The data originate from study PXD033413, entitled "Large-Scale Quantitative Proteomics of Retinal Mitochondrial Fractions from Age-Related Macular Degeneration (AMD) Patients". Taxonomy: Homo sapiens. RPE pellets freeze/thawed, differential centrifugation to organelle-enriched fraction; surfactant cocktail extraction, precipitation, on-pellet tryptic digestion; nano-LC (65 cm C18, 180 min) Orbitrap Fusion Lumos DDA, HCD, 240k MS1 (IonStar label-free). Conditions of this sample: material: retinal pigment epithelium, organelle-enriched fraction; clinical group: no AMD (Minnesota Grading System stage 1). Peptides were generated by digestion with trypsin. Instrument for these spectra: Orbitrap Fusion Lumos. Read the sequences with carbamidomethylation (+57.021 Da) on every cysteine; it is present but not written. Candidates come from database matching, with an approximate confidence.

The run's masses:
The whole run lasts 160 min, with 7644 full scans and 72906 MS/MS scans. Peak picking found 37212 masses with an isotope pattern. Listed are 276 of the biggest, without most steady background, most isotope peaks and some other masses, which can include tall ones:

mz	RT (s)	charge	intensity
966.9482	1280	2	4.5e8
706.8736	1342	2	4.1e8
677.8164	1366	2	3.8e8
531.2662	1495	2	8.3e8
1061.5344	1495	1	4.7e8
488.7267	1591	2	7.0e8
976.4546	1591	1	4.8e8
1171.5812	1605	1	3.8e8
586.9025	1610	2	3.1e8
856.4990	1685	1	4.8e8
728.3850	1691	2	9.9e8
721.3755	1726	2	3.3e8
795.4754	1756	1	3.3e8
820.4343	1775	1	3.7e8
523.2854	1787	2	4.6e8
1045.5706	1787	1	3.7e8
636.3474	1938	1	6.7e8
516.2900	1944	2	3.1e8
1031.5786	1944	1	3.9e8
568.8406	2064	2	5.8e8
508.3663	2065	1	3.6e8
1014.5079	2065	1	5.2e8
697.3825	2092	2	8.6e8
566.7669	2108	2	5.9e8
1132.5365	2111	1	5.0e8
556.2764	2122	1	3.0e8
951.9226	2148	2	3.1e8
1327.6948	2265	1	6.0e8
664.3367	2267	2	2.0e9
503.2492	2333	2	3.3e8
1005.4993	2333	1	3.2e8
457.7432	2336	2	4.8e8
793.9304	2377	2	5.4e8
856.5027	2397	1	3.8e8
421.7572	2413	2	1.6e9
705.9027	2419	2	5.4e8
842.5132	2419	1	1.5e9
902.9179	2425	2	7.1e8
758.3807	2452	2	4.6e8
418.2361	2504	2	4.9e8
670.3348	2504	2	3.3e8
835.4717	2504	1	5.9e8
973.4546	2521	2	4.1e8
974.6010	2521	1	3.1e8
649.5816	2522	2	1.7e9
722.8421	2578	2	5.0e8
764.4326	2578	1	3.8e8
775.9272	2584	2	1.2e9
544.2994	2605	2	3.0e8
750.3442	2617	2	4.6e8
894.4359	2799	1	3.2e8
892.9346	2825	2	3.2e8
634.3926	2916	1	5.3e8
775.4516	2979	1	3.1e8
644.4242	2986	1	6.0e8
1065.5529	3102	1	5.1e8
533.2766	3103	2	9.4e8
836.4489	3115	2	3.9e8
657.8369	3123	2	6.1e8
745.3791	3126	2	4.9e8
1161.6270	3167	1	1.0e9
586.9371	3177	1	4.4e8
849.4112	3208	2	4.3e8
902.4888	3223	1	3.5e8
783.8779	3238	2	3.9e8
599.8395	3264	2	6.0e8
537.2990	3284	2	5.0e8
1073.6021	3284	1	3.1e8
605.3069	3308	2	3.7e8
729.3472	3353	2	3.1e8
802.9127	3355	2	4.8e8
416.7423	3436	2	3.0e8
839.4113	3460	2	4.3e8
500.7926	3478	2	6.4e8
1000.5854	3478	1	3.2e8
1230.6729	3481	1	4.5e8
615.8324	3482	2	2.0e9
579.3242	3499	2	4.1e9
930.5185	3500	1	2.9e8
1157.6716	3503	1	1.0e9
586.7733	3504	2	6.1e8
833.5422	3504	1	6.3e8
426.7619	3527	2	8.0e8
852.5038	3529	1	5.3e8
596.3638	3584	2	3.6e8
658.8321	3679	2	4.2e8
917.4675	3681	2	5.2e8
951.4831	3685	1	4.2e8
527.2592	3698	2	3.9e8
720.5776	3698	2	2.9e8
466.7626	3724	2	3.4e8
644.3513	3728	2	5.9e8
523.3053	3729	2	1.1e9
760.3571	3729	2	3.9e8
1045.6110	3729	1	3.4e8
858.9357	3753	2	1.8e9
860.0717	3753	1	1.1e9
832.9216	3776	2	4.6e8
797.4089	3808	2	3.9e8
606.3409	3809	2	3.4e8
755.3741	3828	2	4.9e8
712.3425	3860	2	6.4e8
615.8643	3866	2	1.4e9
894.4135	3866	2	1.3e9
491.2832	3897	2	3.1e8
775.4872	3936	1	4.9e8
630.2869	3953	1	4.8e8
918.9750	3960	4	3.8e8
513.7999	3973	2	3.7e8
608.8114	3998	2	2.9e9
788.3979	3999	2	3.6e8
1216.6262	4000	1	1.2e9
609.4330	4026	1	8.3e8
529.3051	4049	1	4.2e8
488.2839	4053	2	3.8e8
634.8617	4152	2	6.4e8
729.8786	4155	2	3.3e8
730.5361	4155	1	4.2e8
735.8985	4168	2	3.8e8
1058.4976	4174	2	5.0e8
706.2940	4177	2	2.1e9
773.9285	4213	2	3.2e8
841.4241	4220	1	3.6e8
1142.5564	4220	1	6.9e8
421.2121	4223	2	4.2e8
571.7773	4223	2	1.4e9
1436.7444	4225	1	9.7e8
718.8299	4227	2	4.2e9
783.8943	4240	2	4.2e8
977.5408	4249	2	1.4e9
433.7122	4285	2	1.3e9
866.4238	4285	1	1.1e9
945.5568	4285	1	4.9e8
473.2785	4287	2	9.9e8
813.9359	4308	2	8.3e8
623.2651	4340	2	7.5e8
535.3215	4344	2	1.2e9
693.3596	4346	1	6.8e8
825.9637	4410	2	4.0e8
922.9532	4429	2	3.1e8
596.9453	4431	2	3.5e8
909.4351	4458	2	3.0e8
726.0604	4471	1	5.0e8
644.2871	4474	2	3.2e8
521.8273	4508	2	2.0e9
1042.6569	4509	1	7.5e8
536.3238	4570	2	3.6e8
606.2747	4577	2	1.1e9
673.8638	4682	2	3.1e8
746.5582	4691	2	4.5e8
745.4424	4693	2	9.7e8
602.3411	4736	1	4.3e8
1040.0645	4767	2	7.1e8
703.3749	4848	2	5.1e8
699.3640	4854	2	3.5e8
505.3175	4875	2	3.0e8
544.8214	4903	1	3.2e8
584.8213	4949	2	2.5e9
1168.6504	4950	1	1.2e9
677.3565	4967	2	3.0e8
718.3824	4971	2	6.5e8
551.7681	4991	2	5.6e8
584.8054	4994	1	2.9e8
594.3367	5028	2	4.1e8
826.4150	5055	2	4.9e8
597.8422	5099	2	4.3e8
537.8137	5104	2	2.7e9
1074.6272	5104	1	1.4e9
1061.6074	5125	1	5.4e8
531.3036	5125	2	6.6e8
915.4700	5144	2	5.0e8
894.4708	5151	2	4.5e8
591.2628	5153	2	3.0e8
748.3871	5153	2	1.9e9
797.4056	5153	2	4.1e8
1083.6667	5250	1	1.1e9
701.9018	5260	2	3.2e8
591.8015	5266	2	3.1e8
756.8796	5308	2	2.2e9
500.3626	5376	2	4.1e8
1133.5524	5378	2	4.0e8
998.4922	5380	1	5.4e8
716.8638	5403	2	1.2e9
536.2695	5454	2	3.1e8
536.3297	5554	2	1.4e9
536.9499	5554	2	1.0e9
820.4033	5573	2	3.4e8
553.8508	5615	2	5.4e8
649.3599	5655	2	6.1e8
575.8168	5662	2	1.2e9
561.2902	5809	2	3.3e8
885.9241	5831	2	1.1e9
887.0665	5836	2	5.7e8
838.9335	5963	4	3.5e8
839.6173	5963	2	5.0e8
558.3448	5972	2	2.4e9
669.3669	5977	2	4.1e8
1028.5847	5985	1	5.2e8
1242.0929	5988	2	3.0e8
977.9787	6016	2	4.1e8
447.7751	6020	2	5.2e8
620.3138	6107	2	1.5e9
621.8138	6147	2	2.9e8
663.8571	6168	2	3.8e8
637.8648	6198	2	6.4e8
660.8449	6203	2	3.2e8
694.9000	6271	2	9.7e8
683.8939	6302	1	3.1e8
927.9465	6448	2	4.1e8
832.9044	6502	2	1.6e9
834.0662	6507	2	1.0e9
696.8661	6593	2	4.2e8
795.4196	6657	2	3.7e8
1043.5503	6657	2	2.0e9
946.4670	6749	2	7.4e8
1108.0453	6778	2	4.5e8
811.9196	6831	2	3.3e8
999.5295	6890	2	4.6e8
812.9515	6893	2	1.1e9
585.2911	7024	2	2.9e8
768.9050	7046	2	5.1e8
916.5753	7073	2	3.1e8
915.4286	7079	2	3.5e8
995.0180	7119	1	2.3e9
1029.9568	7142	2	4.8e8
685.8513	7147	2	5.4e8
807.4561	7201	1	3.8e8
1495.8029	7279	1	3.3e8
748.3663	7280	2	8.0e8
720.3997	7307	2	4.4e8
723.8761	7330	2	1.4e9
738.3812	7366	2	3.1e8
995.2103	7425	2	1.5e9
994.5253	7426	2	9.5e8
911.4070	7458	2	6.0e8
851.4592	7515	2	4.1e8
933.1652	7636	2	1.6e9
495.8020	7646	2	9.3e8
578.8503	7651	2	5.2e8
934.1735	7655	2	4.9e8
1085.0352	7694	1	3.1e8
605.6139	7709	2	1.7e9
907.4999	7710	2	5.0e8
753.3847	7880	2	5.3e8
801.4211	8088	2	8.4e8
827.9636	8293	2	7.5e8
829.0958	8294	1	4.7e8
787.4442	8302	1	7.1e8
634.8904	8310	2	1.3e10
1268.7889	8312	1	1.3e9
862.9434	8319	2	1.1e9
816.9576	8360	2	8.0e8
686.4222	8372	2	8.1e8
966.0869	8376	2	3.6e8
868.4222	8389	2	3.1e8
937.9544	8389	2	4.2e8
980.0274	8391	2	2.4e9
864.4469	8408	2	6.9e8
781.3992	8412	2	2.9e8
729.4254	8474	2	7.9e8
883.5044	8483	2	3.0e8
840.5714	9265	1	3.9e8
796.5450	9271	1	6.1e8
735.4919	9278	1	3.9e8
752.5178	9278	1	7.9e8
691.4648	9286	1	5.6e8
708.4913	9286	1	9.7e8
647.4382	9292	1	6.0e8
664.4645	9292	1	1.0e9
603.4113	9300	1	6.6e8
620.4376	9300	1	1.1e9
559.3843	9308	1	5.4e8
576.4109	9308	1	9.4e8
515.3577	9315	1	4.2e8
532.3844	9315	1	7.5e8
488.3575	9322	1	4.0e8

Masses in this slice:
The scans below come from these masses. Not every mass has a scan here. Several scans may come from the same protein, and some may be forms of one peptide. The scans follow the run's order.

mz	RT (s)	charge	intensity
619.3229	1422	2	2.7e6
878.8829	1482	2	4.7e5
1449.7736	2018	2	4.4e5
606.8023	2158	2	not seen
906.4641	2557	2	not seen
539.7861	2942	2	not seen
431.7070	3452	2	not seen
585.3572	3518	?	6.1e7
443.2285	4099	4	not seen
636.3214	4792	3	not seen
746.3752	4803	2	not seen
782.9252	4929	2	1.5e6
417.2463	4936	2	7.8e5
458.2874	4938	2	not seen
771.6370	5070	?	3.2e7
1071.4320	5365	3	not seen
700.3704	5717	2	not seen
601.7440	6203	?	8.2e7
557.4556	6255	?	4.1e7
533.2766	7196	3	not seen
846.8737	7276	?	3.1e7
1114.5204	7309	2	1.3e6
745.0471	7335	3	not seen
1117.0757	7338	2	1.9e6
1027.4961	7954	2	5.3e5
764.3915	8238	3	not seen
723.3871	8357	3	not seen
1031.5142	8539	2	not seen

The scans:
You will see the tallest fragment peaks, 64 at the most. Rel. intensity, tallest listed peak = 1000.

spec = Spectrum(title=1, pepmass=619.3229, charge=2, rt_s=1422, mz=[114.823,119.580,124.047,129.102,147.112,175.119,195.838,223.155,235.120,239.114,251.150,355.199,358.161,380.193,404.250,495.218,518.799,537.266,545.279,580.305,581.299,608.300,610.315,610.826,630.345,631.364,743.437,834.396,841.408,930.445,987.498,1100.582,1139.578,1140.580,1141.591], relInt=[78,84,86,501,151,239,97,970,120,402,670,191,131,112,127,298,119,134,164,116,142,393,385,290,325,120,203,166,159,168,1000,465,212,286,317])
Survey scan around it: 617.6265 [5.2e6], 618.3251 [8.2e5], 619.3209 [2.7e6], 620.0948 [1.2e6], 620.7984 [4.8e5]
Putative peptide: HIEDLPEKEK (prob. 99%)
Interpreted peaks: y1 (147.112) | y3 (404.250) | y5 (630.345) | y8 (987.498) | y9 (1100.582) | b2 (251.150) | b3 (380.193) | b4 (495.218) | b5 (608.300) | b7 (834.396) | y1-18 (129.102) | b9-18(2+) (537.266) | a2 (223.155) | a5 (580.305) | p-18(2+) (610.315) | internal-PEK (355.199) | internal-IED (358.161)

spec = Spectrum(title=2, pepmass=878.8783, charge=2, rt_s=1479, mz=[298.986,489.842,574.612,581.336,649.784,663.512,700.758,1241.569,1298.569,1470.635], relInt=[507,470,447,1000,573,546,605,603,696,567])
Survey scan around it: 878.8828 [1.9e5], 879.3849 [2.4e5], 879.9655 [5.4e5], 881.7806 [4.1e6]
Putative peptide: SAQGDGPTSGHWDGGAEK (prob. 60%)
Interpreted peaks: y12 (1241.569) | y13 (1298.569) | y13(2+) (649.784) | y15 (1470.635)

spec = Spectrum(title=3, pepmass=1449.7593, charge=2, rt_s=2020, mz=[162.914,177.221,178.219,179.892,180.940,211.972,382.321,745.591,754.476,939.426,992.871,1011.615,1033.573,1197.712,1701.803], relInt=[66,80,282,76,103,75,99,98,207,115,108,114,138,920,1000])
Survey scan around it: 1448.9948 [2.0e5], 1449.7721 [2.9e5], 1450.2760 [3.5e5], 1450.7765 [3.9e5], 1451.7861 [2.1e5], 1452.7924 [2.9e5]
Putative peptide: LTSPAASEKPDLAGYEAQGARPKRTQR (prob. 60%)
Interpreted peaks: y10 (1197.712) | b17 (1701.803)

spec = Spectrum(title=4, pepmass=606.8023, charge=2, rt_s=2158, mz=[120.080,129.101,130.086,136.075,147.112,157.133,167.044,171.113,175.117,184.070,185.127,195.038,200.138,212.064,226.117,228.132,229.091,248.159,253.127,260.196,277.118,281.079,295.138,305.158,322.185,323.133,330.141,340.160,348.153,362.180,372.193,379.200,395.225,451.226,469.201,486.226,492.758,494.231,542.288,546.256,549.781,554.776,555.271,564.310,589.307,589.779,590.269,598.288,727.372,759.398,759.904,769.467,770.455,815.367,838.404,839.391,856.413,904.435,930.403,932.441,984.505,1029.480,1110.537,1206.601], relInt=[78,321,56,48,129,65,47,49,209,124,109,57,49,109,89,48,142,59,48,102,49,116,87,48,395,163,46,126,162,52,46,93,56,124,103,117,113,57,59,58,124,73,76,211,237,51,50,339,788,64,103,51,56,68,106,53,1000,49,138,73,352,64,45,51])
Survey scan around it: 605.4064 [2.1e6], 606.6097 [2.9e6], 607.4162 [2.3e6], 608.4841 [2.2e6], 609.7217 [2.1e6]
Putative peptide: NNKEYLEFR (prob. 99%)
Interpreted peaks: y1 (175.117) | y2 (322.185) | y3 (451.226) | y4 (564.310) | y5 (727.372) | y6 (856.413) | y7 (984.505) | y7(2+) (492.758) | y8(2+) (549.781) | b2 (229.091) | b4 (486.226) | y2-17 (305.158) | y6-18 (838.404) | y6-17 (839.391) | b2-17 (212.064) | b3-17 (340.160) | b4-17 (469.201) | p-17(2+) (598.288) | internal-EF (277.118) | immonium F (120.080) | immonium Y (136.075)

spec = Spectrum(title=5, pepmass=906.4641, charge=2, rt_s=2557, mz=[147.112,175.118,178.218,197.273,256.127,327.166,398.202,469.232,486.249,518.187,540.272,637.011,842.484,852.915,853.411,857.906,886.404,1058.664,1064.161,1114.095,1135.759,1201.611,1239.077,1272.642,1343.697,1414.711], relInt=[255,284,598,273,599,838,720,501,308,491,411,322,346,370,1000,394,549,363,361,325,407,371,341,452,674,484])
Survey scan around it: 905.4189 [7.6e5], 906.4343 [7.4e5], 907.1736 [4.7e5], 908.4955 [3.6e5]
Putative peptide: (+42.01)-AAAAAAAAEQQSSNGPVKK (prob. 90%)
Interpreted peaks: y1 (147.112) | y11 (1201.611) | y12 (1272.642) | y13 (1343.697) | y14 (1414.711) | b3 (256.127) | b4 (327.166) | b5 (398.202) | b6 (469.232) | b7 (540.272)

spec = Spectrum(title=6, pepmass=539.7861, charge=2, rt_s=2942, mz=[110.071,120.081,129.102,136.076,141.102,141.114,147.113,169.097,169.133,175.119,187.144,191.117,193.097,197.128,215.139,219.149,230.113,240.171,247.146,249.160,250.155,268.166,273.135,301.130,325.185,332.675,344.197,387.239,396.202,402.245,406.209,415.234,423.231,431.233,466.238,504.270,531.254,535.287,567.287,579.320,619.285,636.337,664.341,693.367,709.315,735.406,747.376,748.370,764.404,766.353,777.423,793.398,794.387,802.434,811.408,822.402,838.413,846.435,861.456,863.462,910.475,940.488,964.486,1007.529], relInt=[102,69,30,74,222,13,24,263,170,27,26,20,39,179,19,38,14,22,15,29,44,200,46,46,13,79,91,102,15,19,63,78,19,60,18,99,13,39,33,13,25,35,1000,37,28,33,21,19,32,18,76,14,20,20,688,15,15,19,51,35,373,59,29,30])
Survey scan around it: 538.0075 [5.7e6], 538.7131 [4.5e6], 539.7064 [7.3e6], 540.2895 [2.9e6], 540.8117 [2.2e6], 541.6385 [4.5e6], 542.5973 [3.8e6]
Putative peptide: unknown

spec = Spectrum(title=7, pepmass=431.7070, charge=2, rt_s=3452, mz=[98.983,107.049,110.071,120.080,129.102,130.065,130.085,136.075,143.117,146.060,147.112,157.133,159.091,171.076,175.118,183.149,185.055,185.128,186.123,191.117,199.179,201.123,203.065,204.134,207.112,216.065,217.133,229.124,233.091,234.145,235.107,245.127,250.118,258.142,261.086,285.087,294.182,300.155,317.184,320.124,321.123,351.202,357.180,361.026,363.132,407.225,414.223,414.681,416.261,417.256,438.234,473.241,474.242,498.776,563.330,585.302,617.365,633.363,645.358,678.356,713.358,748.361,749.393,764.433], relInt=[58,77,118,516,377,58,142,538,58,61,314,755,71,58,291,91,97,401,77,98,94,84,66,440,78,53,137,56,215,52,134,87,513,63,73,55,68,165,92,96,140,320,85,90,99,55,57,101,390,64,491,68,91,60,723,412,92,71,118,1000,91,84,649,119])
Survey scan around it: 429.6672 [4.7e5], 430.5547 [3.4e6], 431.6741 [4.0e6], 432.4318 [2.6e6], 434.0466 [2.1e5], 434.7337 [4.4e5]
Putative peptide: NYFSFGK (prob. 99%)
Interpreted peaks: y1 (147.112) | y2 (204.134) | y3 (351.202) | y4 (438.234) | y5 (585.302) | y6 (748.361) | y1-18 (129.102) | y1-17 (130.085) | y2-18 (186.123) | b2-17 (261.086) | a2 (250.118) | immonium F (120.080) | immonium Y (136.075)

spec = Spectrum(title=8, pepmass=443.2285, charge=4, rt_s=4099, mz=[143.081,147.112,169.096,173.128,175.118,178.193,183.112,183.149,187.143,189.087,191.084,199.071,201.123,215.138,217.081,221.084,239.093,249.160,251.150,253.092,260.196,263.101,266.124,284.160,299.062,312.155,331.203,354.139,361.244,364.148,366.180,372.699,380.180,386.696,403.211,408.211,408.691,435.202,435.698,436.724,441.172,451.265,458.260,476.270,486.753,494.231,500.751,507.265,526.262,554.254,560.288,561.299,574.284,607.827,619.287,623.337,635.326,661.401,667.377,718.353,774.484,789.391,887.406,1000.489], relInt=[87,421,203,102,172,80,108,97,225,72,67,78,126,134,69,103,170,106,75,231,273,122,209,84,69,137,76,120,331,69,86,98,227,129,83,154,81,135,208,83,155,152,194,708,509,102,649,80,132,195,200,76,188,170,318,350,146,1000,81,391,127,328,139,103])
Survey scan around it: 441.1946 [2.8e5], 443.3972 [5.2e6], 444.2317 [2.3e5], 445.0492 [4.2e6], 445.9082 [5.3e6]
Putative peptide: AGHQLQHDLFFDTLK (prob. 99%)
Interpreted peaks: y1 (147.112) | y2 (260.196) | y3 (361.244) | y4 (476.270) | y5 (623.337) | b3 (266.124) | b5 (507.265) | b6 (635.326) | b7(2+) (386.696) | b8 (887.406) | b9 (1000.489) | b9(2+) (500.751) | b10(2+) (574.284) | y4-18 (458.260) | b8-18(2+) (435.202) | b8-17(2+) (435.698) | internal-FDT (364.148) | internal-LQHD (494.231)

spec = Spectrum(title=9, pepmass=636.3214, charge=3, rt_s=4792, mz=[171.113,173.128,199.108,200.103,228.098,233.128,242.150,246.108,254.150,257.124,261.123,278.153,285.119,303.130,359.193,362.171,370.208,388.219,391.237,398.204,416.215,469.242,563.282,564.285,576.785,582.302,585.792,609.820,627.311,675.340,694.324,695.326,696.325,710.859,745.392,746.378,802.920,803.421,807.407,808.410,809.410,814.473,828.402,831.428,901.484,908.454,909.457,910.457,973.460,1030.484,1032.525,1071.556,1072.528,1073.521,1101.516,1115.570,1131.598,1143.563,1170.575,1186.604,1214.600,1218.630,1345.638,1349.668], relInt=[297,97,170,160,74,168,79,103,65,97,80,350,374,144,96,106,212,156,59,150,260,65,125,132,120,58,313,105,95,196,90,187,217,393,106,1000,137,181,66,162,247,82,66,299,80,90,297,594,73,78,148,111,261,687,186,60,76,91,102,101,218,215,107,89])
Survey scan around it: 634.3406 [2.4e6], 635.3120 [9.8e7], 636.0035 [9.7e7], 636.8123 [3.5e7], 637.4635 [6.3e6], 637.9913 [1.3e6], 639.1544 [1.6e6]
Putative peptide: SGTGIAAMSVMRPEQIMK (prob. 99%)
Interpreted peaks: y2 (278.153) | y3 (391.237) | y6 (745.392) | y7 (901.484) | y8 (1032.525) | y9 (1131.598) | y10 (1218.630) | y10(2+) (609.820) | y11 (1349.668) | y11(2+) (675.340) | y12(2+) (710.859) | y13(2+) (746.378) | y14(2+) (802.920) | y15(2+) (831.428) | y17(2+) (910.457) | b3 (246.108) | b4 (303.130) | b5 (416.215) | y2-17 (261.123) | b3-18 (228.098) | b4-18 (285.119) | b5-18 (398.204) | b6-18 (469.242) | a5 (388.219) | internal-GI (171.113) | internal-QI (242.150) | y14(2+)+i (803.421)
Probably mixed in: TPYTIMFGPDK, 2+, precursor 635.31. Ions: b2 (199.108) | y3 (359.193) | b3 (362.171) | y5 (563.282) | y6 (694.324) | y7 (807.407) | y8 (908.454)

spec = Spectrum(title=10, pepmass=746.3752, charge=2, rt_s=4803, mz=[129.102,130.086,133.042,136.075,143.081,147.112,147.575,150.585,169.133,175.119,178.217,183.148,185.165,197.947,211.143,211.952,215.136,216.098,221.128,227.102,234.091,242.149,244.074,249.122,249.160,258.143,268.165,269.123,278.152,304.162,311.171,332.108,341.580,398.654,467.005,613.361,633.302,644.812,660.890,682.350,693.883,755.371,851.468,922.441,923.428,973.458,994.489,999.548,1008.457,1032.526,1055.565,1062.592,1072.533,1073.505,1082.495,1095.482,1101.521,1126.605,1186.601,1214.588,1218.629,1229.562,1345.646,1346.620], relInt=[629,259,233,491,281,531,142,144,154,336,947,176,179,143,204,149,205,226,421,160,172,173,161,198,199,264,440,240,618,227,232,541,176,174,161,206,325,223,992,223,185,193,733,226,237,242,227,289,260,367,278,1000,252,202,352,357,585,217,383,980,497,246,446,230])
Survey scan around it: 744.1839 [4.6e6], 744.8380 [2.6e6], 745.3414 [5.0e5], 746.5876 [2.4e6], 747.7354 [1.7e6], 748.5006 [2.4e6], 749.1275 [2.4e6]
Relative to scan 9, the neutral mass is about 415.21 Da lighter. The peaks in common include that scan's y2, y8 and y10.
Putative peptide: AAMSVMRPEQIMK (prob. 99%)
Interpreted peaks: y1 (147.112) | y2 (278.152) | y8 (1032.526) | y10 (1218.629) | b2 (143.081) | b9 (973.458) | b10 (1101.521) | b11 (1214.588) | b12 (1345.646) | y1-18 (129.102) | y1-17 (130.086) | a11 (1186.601)

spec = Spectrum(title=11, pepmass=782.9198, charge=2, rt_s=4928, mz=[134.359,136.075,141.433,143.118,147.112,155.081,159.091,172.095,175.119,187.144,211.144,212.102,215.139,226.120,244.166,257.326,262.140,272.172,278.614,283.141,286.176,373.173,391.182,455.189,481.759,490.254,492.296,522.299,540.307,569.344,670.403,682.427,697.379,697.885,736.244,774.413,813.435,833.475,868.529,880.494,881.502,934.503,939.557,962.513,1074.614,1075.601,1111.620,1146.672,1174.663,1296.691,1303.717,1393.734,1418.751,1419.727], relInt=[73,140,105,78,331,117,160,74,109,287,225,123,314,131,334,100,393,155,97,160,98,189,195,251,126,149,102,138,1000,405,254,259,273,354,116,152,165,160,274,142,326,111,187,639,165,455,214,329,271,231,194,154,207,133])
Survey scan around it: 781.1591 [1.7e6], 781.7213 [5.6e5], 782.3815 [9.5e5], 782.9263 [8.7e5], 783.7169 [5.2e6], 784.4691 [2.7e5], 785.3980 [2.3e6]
Putative peptide: RVIGPFYEIVEDK (prob. 99%)
Interpreted peaks: y1 (147.112) | y2 (262.140) | y3 (391.182) | y4 (490.254) | b6 (670.403) | b7 (833.475) | b8 (962.513) | b8(2+) (481.759) | b9 (1075.601) | b10 (1174.663) | b11 (1303.717) | b12 (1418.751) | y3-18 (373.173) | a10 (1146.672) | p-17(2+) (774.413) | immonium Y (136.075)

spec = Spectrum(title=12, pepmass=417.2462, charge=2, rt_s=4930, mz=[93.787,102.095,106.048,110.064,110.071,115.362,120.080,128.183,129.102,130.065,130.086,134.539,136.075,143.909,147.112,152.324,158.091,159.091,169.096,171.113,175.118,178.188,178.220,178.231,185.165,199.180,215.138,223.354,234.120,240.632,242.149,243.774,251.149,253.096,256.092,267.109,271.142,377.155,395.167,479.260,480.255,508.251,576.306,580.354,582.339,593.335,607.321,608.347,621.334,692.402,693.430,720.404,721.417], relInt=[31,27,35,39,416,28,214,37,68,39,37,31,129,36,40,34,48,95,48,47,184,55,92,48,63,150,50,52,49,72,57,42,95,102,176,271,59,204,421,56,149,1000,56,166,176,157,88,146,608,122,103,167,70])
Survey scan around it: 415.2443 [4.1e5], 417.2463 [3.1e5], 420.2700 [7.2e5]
Putative peptide: LVLGEFR (prob. 95%)
Interpreted peaks: y1 (175.118) | y4 (508.251) | y5 (621.334) | y6 (720.404) | y1-17 (158.091) | a2 (185.165) | immonium F (120.080)

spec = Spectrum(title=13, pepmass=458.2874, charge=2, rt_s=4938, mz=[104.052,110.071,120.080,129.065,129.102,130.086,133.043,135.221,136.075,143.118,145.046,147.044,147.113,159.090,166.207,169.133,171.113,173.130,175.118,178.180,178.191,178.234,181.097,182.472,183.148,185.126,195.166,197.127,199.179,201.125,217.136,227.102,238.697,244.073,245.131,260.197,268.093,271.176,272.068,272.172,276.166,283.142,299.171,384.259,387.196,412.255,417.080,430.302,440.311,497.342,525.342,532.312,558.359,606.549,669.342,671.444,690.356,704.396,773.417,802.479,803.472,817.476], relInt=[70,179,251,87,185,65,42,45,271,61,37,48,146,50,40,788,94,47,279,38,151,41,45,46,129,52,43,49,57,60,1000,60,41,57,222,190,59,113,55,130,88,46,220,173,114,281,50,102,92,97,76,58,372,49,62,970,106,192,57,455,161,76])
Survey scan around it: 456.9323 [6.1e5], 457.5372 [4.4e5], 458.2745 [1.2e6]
Putative peptide: IMLGAGLIK (prob. 99%)
Interpreted peaks: y1 (147.113) | y2 (260.197) | y4 (430.302) | y6 (558.359) | y7 (671.444) | y8 (802.479) | b2 (245.131) | y1-18 (129.102) | y1-17 (130.086) | a2 (217.136) | internal-LGAG (299.171) | immonium M (104.052)

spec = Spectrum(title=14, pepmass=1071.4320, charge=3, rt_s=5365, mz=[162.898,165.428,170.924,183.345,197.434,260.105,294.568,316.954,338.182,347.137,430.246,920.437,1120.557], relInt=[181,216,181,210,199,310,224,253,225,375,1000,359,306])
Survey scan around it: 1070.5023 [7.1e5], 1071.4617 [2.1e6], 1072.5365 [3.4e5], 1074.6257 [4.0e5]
Putative peptide: VCSLQCNNHACGWDGGDCSLNFNDPWK selected as M+1 (prob. 60%)
Interpreted peaks: y3 (430.246) | y7 (920.437) | y9 (1120.557) | b2 (260.105) | b3 (347.137)

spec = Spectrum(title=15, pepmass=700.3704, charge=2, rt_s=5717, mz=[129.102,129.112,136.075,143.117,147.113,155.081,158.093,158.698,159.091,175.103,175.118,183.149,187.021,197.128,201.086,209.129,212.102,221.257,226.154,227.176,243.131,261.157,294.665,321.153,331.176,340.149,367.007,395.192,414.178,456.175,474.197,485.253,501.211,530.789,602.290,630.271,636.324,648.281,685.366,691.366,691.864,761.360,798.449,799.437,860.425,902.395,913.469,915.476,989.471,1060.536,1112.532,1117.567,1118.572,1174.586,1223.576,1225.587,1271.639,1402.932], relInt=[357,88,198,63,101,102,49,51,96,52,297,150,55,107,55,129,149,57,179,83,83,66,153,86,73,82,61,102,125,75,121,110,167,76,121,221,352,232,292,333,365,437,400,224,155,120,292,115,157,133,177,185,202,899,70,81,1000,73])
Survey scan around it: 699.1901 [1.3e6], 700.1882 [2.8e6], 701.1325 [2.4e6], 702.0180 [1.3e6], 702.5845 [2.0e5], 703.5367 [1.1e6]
Putative peptide: KPGGFDISLFYR (prob. 99%)
Interpreted peaks: y1 (175.118) | y3 (485.253) | y5 (685.366) | y6 (798.449) | y7 (913.469) | y8 (1060.536) | y9 (1117.567) | y10 (1174.586) | y11 (1271.639) | y11(2+) (636.324) | b2 (226.154) | b6 (602.290) | y1-17 (158.093) | y2-17 (321.153) | b2-17 (209.129) | p-18(2+) (691.366) | p-17(2+) (691.864) | internal-PG (155.081) | internal-PGG (212.102) | internal-LF (261.157) | internal-PGGFD (474.197) | immonium R (129.112) | immonium Y (136.075) | y9+i (1118.572)

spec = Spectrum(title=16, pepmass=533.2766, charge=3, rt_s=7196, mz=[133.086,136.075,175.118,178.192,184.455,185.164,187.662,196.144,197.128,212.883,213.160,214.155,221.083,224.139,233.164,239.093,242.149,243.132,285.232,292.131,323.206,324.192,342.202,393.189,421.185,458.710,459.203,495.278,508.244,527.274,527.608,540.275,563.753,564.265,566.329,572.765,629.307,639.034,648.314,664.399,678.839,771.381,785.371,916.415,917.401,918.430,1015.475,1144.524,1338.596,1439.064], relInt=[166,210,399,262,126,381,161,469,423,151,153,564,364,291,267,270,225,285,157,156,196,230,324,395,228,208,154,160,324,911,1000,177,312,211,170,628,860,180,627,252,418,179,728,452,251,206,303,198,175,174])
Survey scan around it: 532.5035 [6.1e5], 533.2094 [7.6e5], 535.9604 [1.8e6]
Putative peptide: QLVLEVMHNLMDR (prob. 99%)
Interpreted peaks: y1 (175.118) | y3 (421.185) | y5 (648.314) | y6 (785.371) | y6(2+) (393.189) | y7 (916.415) | y7(2+) (458.710) | y8 (1015.475) | y8(2+) (508.244) | y9 (1144.524) | y9(2+) (572.765) | y10(2+) (629.307) | y11(2+) (678.839) | b2 (242.149) | y9-18(2+) (563.753) | b2-18 (224.139) | b3-18 (323.206) | b3-17 (324.192) | b6-18 (664.399) | a2 (214.155) | p-18(3+) (527.274) | p-17(3+) (527.608) | internal-LV-28 (185.164) | internal-LV (213.160) | internal-LE (243.132) | internal-VLE (342.202)

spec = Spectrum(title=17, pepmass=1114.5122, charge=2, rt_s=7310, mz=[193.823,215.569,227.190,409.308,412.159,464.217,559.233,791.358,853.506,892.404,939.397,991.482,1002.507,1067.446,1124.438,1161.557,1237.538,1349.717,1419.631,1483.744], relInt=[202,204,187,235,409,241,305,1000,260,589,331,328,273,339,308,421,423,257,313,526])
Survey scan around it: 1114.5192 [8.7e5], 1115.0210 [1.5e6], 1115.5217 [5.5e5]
Putative peptide: (-17.03)-QNWFWGHQGLVTPTEEGMK (prob. 99%)
Interpreted peaks: y4 (464.217) | y7 (791.358) | y8 (892.404) | y9 (991.482) | y14 (1483.744) | b3 (412.159) | b4 (559.233) | b7 (939.397) | b8 (1067.446) | b10 (1237.538) | b12-18 (1419.631)

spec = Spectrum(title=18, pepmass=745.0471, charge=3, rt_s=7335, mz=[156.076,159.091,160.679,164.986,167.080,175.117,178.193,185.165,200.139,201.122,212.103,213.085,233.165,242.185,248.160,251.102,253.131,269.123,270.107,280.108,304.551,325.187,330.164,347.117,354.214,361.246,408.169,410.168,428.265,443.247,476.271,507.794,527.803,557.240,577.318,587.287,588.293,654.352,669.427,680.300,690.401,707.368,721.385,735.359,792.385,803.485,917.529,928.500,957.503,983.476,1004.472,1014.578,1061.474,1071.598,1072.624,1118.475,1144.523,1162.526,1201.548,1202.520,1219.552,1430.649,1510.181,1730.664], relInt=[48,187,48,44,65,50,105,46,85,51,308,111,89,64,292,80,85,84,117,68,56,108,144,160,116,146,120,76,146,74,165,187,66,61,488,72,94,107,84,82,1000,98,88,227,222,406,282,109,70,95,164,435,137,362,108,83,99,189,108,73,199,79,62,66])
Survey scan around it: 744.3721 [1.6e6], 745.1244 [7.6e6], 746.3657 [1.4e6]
Putative peptide: KIWCFGPDGTGPNILTDITK (prob. 99%)
Interpreted peaks: y2 (248.160) | y3 (361.246) | y4 (476.271) | y5 (577.318) | y6 (690.401) | y7 (803.485) | y8 (917.529) | y9 (1014.578) | y9(2+) (507.794) | y10 (1071.598) | y14(2+) (721.385) | b2 (242.185) | b3 (428.265) | b4 (588.293) | b5 (735.359) | b6 (792.385) | b8 (1004.472) | b10 (1162.526) | b11 (1219.552) | b13 (1430.649) | b10-18 (1144.523) | b11-18 (1201.548) | b11-17 (1202.520) | a5 (707.368) | internal-PN (212.103) | internal-PD (213.085) | internal-GPN (269.123) | internal-GPD (270.107) | internal-PNI (325.187) | internal-LTD (330.164) | internal-WC (347.117) | internal-ILTD (443.247) | immonium W (159.091)

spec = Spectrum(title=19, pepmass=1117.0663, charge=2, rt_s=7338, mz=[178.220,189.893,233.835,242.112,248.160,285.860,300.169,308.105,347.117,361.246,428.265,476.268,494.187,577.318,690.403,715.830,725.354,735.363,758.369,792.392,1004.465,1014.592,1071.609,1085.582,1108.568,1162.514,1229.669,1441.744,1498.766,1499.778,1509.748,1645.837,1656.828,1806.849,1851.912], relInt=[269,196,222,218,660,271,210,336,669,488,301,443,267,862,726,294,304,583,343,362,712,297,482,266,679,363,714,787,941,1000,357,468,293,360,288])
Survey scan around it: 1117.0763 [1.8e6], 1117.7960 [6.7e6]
Same neutral mass as scan 18, in a different charge state and at about the same time. Recurring here: scan 18's b10, y2, y3, y4, y5, y6, y9 and y10.
Putative peptide: KIWCFGPDGTGPNILTDITK (prob. 99%)
Interpreted peaks: y2 (248.160) | y3 (361.246) | y4 (476.268) | y5 (577.318) | y6 (690.403) | y9 (1014.592) | y10 (1071.609) | y12 (1229.669) | y14 (1441.744) | y15 (1498.766) | y16 (1645.837) | b3 (428.265) | b5 (735.363) | b6 (792.392) | b8 (1004.465) | b10 (1162.514) | b13(2+) (715.830) | b15 (1656.828) | p-17(2+) (1108.568) | internal-IW (300.169) | internal-CF (308.105) | internal-WC (347.117) | internal-WCF (494.187) | y15+i (1499.778)

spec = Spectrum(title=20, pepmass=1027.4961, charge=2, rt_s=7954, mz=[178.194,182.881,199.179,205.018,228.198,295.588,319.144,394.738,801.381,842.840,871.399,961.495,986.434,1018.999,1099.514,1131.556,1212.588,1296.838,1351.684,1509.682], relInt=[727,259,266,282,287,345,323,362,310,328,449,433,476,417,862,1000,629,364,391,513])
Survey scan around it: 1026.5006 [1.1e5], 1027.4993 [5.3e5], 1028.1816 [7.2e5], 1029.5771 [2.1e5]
Putative peptide: FNGLLCHILDYSFGGGAGR (prob. 90%)
Interpreted peaks: y9 (871.399) | y10 (986.434) | y11 (1099.514) | y12 (1212.588) | y14 (1509.682) | b3 (319.144) | p-17(2+) (1018.999)

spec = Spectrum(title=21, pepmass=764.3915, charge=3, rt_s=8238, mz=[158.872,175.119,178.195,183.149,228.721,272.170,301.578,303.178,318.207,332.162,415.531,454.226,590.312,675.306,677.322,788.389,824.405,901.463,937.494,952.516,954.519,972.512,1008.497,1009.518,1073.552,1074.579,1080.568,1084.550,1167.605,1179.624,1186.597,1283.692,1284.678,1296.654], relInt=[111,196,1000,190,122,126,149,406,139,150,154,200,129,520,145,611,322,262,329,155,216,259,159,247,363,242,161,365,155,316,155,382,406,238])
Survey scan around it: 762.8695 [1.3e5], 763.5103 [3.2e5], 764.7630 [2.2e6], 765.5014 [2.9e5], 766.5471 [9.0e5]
Putative peptide: TKDSGLFCVPLTALLEQDQR (prob. 90%)
Interpreted peaks: y1 (175.119) | y2 (303.178) | y5 (675.306) | y6 (788.389) | y7 (901.463) | y8 (972.512) | y9 (1073.552) | y11 (1283.692) | b17(2+) (937.494)

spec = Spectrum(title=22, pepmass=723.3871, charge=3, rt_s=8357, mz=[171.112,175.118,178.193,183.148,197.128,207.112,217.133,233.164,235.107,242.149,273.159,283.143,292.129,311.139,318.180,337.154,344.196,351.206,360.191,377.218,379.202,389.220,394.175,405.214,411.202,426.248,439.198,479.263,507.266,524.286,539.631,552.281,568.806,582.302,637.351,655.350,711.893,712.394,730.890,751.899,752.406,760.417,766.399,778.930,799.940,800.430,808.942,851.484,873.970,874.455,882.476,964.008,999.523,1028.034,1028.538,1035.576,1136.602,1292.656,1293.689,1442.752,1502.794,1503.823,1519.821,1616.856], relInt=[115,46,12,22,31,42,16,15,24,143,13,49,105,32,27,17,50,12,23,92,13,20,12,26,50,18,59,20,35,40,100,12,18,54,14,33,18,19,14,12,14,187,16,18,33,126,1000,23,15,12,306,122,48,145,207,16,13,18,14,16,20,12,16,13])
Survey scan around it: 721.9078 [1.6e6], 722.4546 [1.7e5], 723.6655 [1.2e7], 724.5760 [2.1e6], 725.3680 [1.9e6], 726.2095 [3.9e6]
Putative peptide: IGAYFPPLSLEELRPYFR (prob. 99%)
Interpreted peaks: y1 (175.118) | y4 (582.302) | y6 (851.484) | y6(2+) (426.248) | y10(2+) (655.350) | y11(2+) (711.893) | y12 (1519.821) | y12(2+) (760.417) | y13(2+) (808.942) | y14(2+) (882.476) | y15(2+) (964.008) | y16(2+) (999.523) | y17(2+) (1028.034) | b2 (171.112) | b3 (242.149) | b4 (405.214) | b5 (552.281) | y4-17(2+) (283.143) | y10-17 (1292.656) | y12-17 (1502.794) | y12-17(2+) (751.899) | y13-18(2+) (799.940) | y13-17(2+) (800.430) | y14-17(2+) (873.970) | a4 (377.218) | a5 (524.286) | internal-AY-28 (207.112) | internal-AY (235.107) | internal-GAY (292.129) | internal-YF (311.139) | internal-GAYF (439.198) | internal-PPLSLE (637.351) | y11(2+)+i (712.394) | y12-17(2+)+i (752.406) | y17(2+)+i (1028.538)

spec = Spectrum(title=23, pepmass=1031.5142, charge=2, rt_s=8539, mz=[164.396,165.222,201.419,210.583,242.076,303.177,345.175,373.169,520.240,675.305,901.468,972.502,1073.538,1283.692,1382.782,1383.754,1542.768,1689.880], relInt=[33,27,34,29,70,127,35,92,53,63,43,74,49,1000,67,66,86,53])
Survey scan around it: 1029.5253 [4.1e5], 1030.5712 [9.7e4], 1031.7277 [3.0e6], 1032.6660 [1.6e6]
Against scan 21, the neutral mass is about 229.14 Da lighter. Shared peaks include that scan's y2, y5, y7, y8, y9 and y11.
Putative peptide: DSGLFCVPLTALLEQDQR (prob. 99%)
Interpreted peaks: y2 (303.177) | y5 (675.305) | y7 (901.468) | y8 (972.502) | y9 (1073.538) | y11 (1283.692) | y12 (1382.782) | y13 (1542.768) | y14 (1689.880) | b4 (373.169) | b5 (520.240) | b3-18 (242.076) | a4 (345.175)

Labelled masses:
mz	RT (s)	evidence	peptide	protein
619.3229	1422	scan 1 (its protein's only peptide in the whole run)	HIEDLPEKEK	GNG11 (rests on one peptide)
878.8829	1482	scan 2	SAQGDGPTSGHWDGGAEK (uncertain)	TBC1D20, if the peptide is right
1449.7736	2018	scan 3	LTSPAASEKPDLAGYEAQGARPKRTQR (uncertain)	GPSM1, if the peptide is right
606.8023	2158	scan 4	NNKEYLEFR	NIPSNAP1
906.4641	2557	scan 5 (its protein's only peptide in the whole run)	(+42.01)-AAAAAAAAEQQSSNGPVKK	SGCB (rests on one peptide)
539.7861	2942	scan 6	no label	-
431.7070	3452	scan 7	NYFSFGK	TMEM87A
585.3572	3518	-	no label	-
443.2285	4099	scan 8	AGHQLQHDLFFDTLK	GLDC
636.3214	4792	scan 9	SGTGIAAMSVMRPEQIMK	ATP6V0C
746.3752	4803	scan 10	AAMSVMRPEQIMK	ATP6V0C
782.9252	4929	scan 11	RVIGPFYEIVEDK	ACBD5
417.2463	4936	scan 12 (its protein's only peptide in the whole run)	LVLGEFR	TLR4 (rests on one peptide)
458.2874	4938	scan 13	IMLGAGLIK	LMF1
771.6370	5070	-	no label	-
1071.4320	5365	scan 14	VCSLQCNNHACGWDGGDCSLNFNDPWK selected as M+1 (uncertain)	NOTCH1, if the peptide is right
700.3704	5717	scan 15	KPGGFDISLFYR	XRCC6
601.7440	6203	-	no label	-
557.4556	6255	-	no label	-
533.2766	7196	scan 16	QLVLEVMHNLMDR	EFR3A
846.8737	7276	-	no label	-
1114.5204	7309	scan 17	(-17.03)-QNWFWGHQGLVTPTEEGMK	CYP4F11
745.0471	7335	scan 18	KIWCFGPDGTGPNILTDITK	EEF2
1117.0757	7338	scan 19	KIWCFGPDGTGPNILTDITK	EEF2
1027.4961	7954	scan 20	FNGLLCHILDYSFGGGAGR	NOTCH1
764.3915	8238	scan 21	TKDSGLFCVPLTALLEQDQR	ARHGAP18
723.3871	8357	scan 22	IGAYFPPLSLEELRPYFR	LMF1
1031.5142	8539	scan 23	DSGLFCVPLTALLEQDQR	ARHGAP18

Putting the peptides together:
- Scans 9 and 10: 2 peptides of V-type proton ATPase 16 kDa proteolipid subunit c (ATP6V0C, P27449). These scans cover residues 37-54 of its 155 residues.
- Scans 13 and 22: 2 peptides of Lipase maturation factor 1 (LMF1, Q96S06). These scans cover residues 217-225 and 540-557 of its 567 residues.
- Scans 21 and 23: 2 peptides of Rho GTPase-activating protein 18 (ARHGAP18, Q8N392). These scans cover residues 316-335 of its 663 residues.